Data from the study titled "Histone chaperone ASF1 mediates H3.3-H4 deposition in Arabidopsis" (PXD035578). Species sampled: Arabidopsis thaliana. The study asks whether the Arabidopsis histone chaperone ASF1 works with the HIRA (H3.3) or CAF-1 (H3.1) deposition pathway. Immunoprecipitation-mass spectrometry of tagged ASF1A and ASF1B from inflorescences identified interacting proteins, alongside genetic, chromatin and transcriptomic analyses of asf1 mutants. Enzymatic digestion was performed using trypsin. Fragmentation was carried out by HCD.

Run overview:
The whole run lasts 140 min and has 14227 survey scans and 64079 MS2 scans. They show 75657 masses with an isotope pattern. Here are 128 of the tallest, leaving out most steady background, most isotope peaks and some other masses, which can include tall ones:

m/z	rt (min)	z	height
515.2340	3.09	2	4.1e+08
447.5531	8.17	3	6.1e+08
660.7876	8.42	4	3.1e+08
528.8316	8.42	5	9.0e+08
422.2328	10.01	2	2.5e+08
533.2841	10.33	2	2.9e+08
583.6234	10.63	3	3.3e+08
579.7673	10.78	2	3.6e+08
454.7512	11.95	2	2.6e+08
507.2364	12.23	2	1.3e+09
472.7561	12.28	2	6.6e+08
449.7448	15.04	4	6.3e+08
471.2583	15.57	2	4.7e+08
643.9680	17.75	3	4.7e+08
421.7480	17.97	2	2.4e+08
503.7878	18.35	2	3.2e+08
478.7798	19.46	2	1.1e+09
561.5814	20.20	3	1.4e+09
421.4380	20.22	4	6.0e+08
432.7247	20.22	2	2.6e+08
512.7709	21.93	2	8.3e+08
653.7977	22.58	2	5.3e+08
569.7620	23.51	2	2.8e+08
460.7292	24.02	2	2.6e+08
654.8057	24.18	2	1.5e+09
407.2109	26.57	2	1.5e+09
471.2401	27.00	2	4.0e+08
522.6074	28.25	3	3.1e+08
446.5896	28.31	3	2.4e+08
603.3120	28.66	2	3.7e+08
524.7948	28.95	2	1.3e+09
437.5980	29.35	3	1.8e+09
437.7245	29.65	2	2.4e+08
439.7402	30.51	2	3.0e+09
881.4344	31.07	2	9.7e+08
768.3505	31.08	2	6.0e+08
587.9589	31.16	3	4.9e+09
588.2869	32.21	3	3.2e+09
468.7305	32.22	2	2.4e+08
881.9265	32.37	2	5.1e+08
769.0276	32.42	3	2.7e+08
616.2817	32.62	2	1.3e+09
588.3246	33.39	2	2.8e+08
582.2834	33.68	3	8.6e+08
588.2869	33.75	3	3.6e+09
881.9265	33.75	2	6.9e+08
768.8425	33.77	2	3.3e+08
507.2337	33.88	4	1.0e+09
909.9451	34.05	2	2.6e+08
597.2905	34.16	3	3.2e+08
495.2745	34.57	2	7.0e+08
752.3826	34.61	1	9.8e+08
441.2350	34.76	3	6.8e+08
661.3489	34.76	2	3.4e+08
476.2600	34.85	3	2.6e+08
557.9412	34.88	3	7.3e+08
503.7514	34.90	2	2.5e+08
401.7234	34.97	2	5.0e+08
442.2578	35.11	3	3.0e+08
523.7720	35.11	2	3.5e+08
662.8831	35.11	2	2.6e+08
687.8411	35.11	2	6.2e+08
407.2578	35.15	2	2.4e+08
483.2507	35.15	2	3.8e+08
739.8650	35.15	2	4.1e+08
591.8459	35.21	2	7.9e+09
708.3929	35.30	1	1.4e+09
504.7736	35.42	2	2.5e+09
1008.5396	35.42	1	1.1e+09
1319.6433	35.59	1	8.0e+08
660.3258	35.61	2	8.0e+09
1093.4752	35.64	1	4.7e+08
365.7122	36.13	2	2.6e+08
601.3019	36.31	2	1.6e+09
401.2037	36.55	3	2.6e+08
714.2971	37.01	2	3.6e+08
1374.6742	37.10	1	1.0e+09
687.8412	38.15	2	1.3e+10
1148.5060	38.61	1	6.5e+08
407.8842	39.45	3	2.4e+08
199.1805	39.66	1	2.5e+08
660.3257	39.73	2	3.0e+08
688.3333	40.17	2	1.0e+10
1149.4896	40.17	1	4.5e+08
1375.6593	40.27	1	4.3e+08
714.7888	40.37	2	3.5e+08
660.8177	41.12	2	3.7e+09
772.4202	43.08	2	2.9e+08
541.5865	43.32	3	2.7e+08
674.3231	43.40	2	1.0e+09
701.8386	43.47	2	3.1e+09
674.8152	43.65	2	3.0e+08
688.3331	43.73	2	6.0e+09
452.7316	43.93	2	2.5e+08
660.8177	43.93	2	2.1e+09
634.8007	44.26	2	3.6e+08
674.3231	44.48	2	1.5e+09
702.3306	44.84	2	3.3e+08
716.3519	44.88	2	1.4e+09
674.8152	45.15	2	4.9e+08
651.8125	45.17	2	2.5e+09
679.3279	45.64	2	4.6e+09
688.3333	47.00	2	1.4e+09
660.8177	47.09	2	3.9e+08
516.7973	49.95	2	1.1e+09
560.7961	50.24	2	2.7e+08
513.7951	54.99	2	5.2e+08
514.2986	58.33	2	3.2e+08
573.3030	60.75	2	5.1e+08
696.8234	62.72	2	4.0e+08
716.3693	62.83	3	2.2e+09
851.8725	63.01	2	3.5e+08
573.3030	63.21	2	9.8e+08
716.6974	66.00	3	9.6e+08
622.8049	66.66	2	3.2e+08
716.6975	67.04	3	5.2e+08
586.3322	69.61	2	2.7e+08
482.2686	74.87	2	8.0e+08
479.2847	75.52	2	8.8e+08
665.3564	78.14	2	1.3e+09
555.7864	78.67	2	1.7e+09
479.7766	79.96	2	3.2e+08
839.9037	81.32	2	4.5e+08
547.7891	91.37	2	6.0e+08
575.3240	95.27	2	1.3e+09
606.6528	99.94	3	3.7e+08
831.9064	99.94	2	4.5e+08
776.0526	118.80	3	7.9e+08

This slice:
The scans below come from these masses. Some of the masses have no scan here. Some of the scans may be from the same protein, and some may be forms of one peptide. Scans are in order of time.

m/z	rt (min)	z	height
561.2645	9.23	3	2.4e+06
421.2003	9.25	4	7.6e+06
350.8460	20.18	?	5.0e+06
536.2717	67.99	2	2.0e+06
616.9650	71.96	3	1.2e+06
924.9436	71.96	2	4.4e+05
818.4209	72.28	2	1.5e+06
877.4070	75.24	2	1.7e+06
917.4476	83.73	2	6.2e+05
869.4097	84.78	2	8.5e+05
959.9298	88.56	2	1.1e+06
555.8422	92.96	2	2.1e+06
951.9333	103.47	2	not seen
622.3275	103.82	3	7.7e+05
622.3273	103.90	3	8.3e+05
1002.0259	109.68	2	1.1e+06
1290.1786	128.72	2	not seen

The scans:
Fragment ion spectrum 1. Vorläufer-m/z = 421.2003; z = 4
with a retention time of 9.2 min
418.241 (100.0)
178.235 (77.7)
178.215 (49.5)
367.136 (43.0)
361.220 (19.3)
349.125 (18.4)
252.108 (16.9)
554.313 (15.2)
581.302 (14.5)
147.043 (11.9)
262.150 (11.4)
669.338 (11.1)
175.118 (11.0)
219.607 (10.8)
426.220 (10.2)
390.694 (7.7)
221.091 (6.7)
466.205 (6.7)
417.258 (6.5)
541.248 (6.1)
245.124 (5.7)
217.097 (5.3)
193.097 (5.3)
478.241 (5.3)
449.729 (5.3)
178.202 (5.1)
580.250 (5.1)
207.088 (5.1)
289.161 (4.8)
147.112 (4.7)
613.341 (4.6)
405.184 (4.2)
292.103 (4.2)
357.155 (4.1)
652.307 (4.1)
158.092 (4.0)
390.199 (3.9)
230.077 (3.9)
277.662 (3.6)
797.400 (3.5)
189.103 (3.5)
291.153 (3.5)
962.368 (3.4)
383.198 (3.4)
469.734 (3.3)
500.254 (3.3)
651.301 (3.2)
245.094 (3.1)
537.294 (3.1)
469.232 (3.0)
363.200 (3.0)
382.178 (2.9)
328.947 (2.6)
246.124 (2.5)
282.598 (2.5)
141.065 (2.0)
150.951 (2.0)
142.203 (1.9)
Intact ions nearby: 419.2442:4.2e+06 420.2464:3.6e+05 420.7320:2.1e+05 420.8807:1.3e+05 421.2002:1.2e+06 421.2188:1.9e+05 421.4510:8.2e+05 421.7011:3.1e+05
Best match: HNDVNFGTQDHNRK - 0.99
Protein: Beta-D-glucopyranosyl abscisate beta-glucosidase (BGLU18, Q9SE50)
Annotated peaks:
147.112  y1
417.258  y3
554.313  y4
277.662  y4++
669.338  y5
797.400  y6
449.729  y7++
478.241  y8++
252.108  b2
367.136  b3
466.205  b4
580.250  b5
537.294  y4-NH3
652.307  y5-NH3
390.199  y6-H2O++
390.694  y6-NH3++
469.232  y8-H2O++
469.734  y8-NH3++
349.125  b3-H2O

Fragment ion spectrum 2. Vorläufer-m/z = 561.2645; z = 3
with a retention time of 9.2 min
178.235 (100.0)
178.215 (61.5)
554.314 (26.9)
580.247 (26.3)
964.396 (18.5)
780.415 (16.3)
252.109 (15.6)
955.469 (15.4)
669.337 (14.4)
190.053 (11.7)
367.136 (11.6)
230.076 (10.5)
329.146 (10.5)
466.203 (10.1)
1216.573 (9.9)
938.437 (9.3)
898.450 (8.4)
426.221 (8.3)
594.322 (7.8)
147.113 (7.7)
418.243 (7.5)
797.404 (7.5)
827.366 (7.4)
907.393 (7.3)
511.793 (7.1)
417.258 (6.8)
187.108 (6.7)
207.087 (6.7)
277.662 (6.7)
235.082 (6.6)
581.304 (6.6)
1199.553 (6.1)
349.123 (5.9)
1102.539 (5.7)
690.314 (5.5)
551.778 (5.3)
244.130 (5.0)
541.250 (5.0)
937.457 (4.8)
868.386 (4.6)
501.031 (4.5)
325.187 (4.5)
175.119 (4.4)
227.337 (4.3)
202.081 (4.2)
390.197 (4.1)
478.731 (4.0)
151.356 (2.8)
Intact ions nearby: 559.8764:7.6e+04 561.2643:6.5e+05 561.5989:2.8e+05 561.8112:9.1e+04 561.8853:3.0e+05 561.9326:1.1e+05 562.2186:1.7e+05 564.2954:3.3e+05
Same neutral mass as scan 1, in a different charge state and at about the same time. The peaks in common include that scan's b4, b5, y1, y3, y4, y4++, y5 and y6.
Best match: HNDVNFGTQDHNRK - 0.99
Protein: Beta-D-glucopyranosyl abscisate beta-glucosidase (BGLU18, Q9SE50)
Annotated peaks:
147.113  y1
417.258  y3
554.314  y4
277.662  y4++
669.337  y5
797.404  y6
898.450  y7
955.469  y8
1102.539  y9
551.778  y9++
1216.573  y10
252.109  b2
367.136  b3
466.203  b4
580.247  b5
390.197  y6-H2O++
937.457  y8-H2O
938.437  y8-NH3
1199.553  y10-NH3
235.082  b2-NH3
349.123  b3-H2O
329.146  NDV internal

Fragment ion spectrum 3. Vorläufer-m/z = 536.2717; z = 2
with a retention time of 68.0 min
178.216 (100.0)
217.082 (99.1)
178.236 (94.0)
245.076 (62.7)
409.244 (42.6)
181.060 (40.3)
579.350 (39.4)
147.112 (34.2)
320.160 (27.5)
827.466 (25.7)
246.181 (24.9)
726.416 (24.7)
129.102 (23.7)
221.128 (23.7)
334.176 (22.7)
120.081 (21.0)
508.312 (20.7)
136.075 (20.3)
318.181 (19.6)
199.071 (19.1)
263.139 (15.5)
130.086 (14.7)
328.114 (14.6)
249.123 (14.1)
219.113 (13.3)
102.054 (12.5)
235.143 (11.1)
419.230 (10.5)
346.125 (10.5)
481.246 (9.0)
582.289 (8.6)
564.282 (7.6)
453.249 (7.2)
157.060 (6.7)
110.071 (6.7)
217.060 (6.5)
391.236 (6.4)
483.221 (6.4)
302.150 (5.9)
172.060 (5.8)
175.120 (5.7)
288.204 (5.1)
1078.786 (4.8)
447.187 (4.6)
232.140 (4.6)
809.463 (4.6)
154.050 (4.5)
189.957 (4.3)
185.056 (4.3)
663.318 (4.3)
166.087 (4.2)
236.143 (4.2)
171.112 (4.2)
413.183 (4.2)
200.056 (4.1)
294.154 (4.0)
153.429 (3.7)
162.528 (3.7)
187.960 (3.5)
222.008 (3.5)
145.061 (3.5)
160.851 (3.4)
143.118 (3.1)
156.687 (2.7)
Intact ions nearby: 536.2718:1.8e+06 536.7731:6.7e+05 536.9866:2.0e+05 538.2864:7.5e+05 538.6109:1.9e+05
Best match: DETFAVYVK - 0.99
Protein: Histone deacetylase HDT4 (HDT4, Q9M4T3)
Annotated peaks:
147.112  y1
246.181  y2
409.244  y3
508.312  y4
579.350  y5
726.416  y6
827.466  y7
245.076  b2
346.125  b3
129.102  y1-H2O
130.086  y1-NH3
391.236  y3-H2O
328.114  b3-H2O
217.082  a2
143.118  AV-CO internal
171.112  AV internal
219.113  FA internal
221.128  TF-CO internal
235.143  VY-CO internal
249.123  TF internal
263.139  VY internal
302.150  TFA-H2O internal
318.181  FAV internal
320.160  TFA internal
334.176  AVY internal
419.230  TFAV internal
481.246  FAVY internal
102.054  immonium E
120.081  immonium F
136.075  immonium Y

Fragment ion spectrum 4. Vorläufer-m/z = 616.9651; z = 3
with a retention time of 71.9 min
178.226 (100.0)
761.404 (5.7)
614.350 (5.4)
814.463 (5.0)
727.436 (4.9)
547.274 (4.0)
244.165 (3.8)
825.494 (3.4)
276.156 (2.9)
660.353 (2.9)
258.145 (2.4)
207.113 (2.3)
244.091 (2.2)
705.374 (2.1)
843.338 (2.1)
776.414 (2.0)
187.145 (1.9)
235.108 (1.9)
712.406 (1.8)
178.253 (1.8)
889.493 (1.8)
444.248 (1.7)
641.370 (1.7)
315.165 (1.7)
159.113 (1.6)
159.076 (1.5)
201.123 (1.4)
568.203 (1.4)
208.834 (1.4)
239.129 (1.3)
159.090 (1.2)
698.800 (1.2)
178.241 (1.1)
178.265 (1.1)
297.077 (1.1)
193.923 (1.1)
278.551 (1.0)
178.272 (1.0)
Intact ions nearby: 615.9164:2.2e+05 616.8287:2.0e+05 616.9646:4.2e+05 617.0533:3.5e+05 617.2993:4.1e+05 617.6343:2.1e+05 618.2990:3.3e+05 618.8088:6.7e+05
Best match: DGFM[+15.9949]VHASQVTLGDVEK - 0.90
Protein: Histone deacetylase HDT4 (HDT4, Q9M4T3)
Annotated peaks:
276.156  y2
547.274  y5
660.353  y6
761.404  y7
258.145  y2-H2O
843.338  b8-H2O

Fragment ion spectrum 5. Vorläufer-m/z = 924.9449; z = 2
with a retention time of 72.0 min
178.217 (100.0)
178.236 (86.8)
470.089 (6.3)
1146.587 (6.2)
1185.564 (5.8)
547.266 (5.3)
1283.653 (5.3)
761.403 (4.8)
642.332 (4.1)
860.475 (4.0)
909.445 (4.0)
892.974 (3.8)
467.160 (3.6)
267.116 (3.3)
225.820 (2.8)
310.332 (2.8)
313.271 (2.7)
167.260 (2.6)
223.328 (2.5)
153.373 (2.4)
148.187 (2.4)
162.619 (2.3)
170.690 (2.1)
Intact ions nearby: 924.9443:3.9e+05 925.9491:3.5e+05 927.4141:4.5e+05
Best match: DGFM[+15.9949]VHASQVTLGDVEK - 0.90
Protein: Histone deacetylase HDT4 (HDT4, Q9M4T3)
Annotated peaks:
547.266  y5
761.403  y7
860.475  y8
1146.587  y11
1283.653  y12
642.332  y12++
467.160  b4

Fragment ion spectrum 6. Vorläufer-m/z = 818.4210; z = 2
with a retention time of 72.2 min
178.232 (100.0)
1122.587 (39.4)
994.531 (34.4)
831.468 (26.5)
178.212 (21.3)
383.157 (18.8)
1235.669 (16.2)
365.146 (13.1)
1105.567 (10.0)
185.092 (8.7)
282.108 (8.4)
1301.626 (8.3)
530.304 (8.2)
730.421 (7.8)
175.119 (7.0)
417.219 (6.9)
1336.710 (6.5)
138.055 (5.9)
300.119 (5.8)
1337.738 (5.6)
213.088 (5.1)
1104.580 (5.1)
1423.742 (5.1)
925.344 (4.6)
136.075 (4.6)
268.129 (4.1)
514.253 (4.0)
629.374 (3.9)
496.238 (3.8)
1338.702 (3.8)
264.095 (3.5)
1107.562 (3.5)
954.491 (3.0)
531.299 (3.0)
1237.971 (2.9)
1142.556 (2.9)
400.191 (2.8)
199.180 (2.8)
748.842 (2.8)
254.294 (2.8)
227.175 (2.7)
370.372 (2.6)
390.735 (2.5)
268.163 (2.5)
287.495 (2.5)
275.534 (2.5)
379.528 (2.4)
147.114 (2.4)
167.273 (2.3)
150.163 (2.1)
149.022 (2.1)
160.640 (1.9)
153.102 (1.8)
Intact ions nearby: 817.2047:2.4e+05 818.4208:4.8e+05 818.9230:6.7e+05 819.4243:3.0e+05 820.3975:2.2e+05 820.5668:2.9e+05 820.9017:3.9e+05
Best match: DPSTLQYTTVINQR - 0.99
Protein: hypothetical protein (AT9943_LOCUS201, A0A7G2DQB0)
Annotated peaks:
175.119  y1
417.219  y3
530.304  y4
629.374  y5
730.421  y6
831.468  y7
994.531  y8
1122.587  y9
1235.669  y10
1336.710  y11
1423.742  y12
213.088  b2
300.119  b3
514.253  b5
400.191  y3-NH3
1104.580  y9-H2O
1105.567  y9-NH3
282.108  b3-H2O
383.157  b4-H2O
496.238  b5-H2O
185.092  a2
136.075  immonium Y

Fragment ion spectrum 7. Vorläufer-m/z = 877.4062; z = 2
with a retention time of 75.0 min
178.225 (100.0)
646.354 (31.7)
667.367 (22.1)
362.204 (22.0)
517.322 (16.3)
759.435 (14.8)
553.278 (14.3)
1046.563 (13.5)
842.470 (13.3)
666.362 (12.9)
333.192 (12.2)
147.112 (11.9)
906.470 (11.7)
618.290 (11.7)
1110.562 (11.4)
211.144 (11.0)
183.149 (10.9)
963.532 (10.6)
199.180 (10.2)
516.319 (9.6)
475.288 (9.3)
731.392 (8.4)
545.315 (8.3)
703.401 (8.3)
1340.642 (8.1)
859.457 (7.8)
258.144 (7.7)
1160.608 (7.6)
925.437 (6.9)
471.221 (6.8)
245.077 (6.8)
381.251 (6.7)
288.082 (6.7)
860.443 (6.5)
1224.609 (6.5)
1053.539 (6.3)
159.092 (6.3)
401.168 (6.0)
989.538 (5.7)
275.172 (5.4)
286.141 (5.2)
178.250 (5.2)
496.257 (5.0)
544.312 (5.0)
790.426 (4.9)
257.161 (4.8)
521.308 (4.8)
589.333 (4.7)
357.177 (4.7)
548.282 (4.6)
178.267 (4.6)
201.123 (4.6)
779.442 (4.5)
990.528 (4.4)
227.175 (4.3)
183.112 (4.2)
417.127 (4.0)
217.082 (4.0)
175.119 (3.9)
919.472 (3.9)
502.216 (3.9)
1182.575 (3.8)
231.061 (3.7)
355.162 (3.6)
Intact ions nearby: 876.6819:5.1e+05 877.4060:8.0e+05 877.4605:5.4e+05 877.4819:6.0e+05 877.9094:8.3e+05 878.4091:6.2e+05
Best match: IGDDENGFM[+15.9949]IGNLSQK - 0.99
Protein: Histone deacetylase HDT4 (HDT4, Q9M4T3)
Annotated peaks:
147.112  y1
275.172  y2
362.204  y3
475.288  y4
589.333  y5
646.354  y6
759.435  y7
906.470  y8
1053.539  y9
1110.562  y10
1224.609  y11
286.141  b3
401.168  b4
257.161  y2-H2O
842.470  y8-CH4SO
989.538  y9-CH4SO
1046.563  y10-CH4SO
1160.608  y11-CH4SO
258.144  a3
288.082  GDD internal
417.127  GDDE internal

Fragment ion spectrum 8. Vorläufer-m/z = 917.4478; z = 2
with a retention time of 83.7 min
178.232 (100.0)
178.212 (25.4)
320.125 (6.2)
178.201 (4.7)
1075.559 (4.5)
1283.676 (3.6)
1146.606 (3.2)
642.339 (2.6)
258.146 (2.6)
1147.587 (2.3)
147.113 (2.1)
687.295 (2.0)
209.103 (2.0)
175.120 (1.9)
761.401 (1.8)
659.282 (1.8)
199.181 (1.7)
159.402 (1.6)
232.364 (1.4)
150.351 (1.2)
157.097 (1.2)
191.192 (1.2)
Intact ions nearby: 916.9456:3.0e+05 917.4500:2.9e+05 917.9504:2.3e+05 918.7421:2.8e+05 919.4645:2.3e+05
Best match: DGFMVHASQVTLGDVEK at M+1 - 0.90
Protein: Histone deacetylase HDT4 (HDT4, Q9M4T3)
Annotated peaks:
147.113  y1
761.401  y7
1075.559  y10
1146.606  y11
1283.676  y12
642.339  y12++
320.125  b3
687.295  b6
258.146  y2-H2O

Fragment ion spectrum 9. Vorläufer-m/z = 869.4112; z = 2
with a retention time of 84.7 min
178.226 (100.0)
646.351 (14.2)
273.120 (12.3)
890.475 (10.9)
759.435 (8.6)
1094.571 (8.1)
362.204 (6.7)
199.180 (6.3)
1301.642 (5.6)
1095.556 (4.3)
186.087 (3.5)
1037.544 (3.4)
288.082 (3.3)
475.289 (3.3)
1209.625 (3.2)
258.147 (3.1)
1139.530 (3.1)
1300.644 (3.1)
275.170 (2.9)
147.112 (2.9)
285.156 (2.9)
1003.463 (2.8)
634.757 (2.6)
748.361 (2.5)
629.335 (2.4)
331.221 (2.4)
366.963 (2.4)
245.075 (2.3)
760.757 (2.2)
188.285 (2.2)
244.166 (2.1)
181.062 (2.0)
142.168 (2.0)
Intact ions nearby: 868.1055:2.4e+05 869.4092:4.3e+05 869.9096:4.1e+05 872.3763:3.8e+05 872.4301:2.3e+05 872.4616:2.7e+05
Relative to scan 7, this peptide measures about 15.99 Da lighter. Shared peaks include that scan's y1, y2, y3, y4, y6 and y7. Moved by the same mass: that scan's y8 to 890.475, y9 to 1037.544, y10 to 1094.571.
Best match: IGDDENGFMIGNLSQK - 0.99
Protein: Histone deacetylase HDT4 (HDT4, Q9M4T3)
Annotated peaks:
147.112  y1
275.170  y2
362.204  y3
475.289  y4
646.351  y6
759.435  y7
890.475  y8
1037.544  y9
1094.571  y10
629.335  y6-NH3
258.147  a3
285.156  IGN internal
288.082  GDD internal

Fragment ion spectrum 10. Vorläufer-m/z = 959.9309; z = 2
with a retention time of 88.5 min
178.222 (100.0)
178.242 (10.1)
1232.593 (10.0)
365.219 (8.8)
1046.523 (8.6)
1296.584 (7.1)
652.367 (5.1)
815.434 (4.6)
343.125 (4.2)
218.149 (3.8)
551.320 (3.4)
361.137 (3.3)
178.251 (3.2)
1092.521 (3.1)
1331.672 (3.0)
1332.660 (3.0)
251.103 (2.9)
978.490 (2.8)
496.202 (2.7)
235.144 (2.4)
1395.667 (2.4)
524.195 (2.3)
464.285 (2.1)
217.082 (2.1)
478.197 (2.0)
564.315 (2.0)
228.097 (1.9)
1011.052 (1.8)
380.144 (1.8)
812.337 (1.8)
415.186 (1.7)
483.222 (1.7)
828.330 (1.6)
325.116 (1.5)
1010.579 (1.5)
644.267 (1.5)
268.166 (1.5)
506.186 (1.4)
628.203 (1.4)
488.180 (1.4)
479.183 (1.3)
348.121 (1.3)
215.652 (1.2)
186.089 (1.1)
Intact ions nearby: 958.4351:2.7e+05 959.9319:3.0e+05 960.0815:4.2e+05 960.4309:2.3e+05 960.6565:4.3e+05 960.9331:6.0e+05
Best match: GSTDYVGM[+15.9949]NYYTSVFAK - 0.99
Protein: Beta-D-glucopyranosyl abscisate beta-glucosidase (BGLU18, Q9SE50)
Annotated peaks:
218.149  y2
365.219  y3
464.285  y4
551.320  y5
652.367  y6
815.434  y7
978.490  y8
1092.521  y9
1296.584  y11
1395.667  y12
361.137  b4
524.195  b5
1232.593  y11-CH4SO
228.097  b3-H2O
343.125  b4-H2O
506.186  b5-H2O
496.202  a5
380.144  TDY internal

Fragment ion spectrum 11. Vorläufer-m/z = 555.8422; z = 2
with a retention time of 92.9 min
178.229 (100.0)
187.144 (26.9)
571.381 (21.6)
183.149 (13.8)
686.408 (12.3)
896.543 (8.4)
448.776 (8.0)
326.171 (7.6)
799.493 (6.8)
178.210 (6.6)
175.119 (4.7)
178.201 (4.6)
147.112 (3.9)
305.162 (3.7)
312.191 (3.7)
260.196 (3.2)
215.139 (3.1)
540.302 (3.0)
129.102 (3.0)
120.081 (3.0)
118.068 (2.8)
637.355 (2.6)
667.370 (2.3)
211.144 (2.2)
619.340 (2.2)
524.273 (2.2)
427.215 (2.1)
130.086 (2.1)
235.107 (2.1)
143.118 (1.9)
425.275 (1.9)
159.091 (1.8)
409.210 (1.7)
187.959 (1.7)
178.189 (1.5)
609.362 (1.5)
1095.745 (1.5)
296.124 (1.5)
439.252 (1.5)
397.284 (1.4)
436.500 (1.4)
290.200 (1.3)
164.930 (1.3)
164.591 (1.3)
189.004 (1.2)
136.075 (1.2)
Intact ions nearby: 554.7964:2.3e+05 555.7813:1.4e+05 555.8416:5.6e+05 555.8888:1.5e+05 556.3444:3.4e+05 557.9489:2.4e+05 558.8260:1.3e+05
Best match: TLPIDPTLLK - 0.99
Protein: hypothetical protein (AT9943_LOCUS201, A0A7G2DQB0)
Annotated peaks:
147.112  y1
260.196  y2
571.381  y5
686.408  y6
799.493  y7
896.543  y8
448.776  y8++
215.139  b2
312.191  b3
425.275  b4
540.302  b5
637.355  b6
129.102  y1-H2O
130.086  y1-NH3
619.340  b6-H2O
187.144  a2
397.284  a4
609.362  a6
326.171  PID internal
427.215  IDPT internal
439.252  LPID internal
524.273  PIDPT internal

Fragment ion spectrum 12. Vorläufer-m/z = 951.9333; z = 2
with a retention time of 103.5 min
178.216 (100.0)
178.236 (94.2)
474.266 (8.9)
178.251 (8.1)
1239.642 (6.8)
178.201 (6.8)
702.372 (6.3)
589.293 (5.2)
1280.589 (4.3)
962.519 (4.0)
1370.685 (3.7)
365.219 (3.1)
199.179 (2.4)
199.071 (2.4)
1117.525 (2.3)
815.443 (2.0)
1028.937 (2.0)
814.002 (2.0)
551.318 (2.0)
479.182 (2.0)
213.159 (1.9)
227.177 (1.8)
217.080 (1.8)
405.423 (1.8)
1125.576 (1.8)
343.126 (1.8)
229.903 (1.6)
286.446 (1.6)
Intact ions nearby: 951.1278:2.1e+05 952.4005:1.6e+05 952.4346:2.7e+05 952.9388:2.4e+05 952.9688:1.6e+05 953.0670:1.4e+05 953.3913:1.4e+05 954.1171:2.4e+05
Compared with scan 10, the neutral mass is about 16.00 Da lighter. The peaks in common include scan 10's y3, y5 and y7. Moved by the same mass: that scan's y11 to 1280.589.
Best match: GSTDYVGMNYYTSVFAK - 0.90
Protein: Beta-D-glucopyranosyl abscisate beta-glucosidase (BGLU18, Q9SE50)
Annotated peaks:
365.219  y3
551.318  y5
815.443  y7
1280.589  y11
343.126  b4-H2O

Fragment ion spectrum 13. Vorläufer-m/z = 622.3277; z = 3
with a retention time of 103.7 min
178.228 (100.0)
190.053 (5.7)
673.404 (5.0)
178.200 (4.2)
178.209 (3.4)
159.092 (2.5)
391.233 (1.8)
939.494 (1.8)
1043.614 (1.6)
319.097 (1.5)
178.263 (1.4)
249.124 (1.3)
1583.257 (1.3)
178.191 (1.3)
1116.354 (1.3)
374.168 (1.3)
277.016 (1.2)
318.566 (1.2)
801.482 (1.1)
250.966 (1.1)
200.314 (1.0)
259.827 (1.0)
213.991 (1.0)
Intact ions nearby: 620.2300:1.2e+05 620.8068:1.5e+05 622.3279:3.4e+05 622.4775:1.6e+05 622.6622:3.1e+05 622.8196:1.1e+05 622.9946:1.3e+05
Best match: [+42.0106]-M[+15.9949]EFWGIEIKPGKPFK - 0.90
Protein: Histone deacetylase HDT4 (HDT4, Q9M4T3)
Annotated peaks:
391.233  y3
673.404  y6
1043.614  y9
190.053  b1
319.097  b2
159.092  immonium W

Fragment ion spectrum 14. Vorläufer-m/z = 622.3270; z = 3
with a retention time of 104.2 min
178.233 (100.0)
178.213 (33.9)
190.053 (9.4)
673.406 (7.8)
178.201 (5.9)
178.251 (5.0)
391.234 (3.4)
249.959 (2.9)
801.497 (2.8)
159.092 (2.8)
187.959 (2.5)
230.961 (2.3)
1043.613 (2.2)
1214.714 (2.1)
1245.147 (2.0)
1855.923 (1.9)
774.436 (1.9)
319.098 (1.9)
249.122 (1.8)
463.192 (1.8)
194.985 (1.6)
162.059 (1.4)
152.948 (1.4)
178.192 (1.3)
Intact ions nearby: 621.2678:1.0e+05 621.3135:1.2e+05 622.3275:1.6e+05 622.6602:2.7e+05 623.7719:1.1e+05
Same precursor as scan 13 and at about the same time. The peaks in common include scan 13's b1, b2, y3, y6 and y9.
Best match: [+42.0106]-M[+15.9949]EFWGIEIKPGKPFK - 0.90
Protein: Histone deacetylase HDT4 (HDT4, Q9M4T3)
Annotated peaks:
391.234  y3
673.406  y6
801.497  y7
1043.613  y9
190.053  b1
319.098  b2
162.059  a1
159.092  immonium W

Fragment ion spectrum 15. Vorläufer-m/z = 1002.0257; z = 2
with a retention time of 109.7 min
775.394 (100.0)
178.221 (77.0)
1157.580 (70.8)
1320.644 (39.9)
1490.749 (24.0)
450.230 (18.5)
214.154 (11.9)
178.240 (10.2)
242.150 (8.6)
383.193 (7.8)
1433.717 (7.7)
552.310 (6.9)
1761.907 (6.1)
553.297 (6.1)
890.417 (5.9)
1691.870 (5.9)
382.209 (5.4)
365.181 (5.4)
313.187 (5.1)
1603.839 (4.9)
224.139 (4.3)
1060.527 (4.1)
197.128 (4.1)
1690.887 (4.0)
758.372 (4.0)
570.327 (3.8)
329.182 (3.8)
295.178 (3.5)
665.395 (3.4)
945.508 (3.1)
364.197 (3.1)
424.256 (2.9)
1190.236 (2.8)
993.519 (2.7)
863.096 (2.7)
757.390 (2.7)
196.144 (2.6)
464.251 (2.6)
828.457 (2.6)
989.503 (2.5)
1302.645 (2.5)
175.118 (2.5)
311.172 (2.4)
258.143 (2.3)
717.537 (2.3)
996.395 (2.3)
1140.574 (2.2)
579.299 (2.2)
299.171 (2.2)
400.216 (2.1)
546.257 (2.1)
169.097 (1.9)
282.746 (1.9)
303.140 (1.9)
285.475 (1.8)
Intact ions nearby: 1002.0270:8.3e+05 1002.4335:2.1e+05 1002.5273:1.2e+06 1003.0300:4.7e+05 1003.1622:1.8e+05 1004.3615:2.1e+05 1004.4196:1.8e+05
Best match: QISALGIYPAVDPLDSTSR - 0.75
Annotated peaks:
175.118  y1
450.230  y4
775.394  y7
890.417  y8
989.503  y9
1060.527  y10
1157.580  y11
579.299  y11++
1320.644  y12
1433.717  y13
1490.749  y14
1603.839  y15
1761.907  y17
242.150  b2
329.182  b3
400.216  b4
570.327  b6
757.390  y7-H2O
758.372  y7-NH3
1140.574  y11-NH3
1302.645  y12-H2O
224.139  b2-H2O
311.172  b3-H2O
382.209  b4-H2O
383.193  b4-NH3
552.310  b6-H2O
553.297  b6-NH3
665.395  b7-H2O
828.457  b8-H2O
214.154  a2
993.519  parent-NH3++
169.097  PA internal

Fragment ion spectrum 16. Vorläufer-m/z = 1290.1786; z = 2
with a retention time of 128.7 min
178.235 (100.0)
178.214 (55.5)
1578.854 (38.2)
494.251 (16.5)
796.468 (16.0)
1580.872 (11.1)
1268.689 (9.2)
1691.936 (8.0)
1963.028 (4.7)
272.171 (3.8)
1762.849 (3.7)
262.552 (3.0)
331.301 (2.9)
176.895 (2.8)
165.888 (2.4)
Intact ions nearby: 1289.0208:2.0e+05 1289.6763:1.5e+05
Best match: DGLGSSVGDVLPNVGSSLQPGGSLLPR at M+1 - 0.60
Protein: Transcriptional corepressor LEUNIG (LUG, Q9FUY2), if the peptide is right
Annotated peaks:
272.171  y2
796.468  y8
1268.689  y13
1578.854  y16
1691.936  y17

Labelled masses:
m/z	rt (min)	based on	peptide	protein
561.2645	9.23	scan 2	HNDVNFGTQDHNRK	BGLU18
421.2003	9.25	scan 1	HNDVNFGTQDHNRK	BGLU18
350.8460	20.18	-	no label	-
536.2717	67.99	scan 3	DETFAVYVK	HDT4
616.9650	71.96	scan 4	DGFM[+15.9949]VHASQVTLGDVEK	HDT4
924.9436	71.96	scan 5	DGFM[+15.9949]VHASQVTLGDVEK	HDT4
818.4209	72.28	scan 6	DPSTLQYTTVINQR	hypothetical protein (A0A7G2DQB0)
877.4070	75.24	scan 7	IGDDENGFM[+15.9949]IGNLSQK	HDT4
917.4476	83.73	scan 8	DGFMVHASQVTLGDVEK at M+1	HDT4
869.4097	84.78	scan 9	IGDDENGFMIGNLSQK	HDT4
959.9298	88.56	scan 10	GSTDYVGM[+15.9949]NYYTSVFAK	BGLU18
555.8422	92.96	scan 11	TLPIDPTLLK	hypothetical protein (A0A7G2DQB0)
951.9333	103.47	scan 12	GSTDYVGMNYYTSVFAK	BGLU18
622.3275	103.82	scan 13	[+42.0106]-M[+15.9949]EFWGIEIKPGKPFK	HDT4
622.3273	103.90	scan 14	[+42.0106]-M[+15.9949]EFWGIEIKPGKPFK	HDT4
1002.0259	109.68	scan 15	QISALGIYPAVDPLDSTSR (uncertain)	-
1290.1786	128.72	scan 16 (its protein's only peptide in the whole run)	DGLGSSVGDVLPNVGSSLQPGGSLLPR at M+1 (uncertain)	LUG, if the peptide is right (rests on one peptide)

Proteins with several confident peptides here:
- Scans 1, 2, 10 and 12: 2 peptides of Beta-D-glucopyranosyl abscisate beta-glucosidase (BGLU18, Q9SE50). These scans cover residues 341-357 and 433-446 of its 528 residues.
- Scans 3, 4, 5, 7, 8, 9, 13 and 14: 4 peptides of Histone deacetylase HDT4 (HDT4, Q9M4T3). These scans cover residues 1-15, 20-36 and 40-64 of its 203 residues.
- Scans 6 and 11: 2 peptides of hypothetical protein (AT9943_LOCUS201, A0A7G2DQB0). These scans cover residues 39-52 and 268-277 of its 434 residues.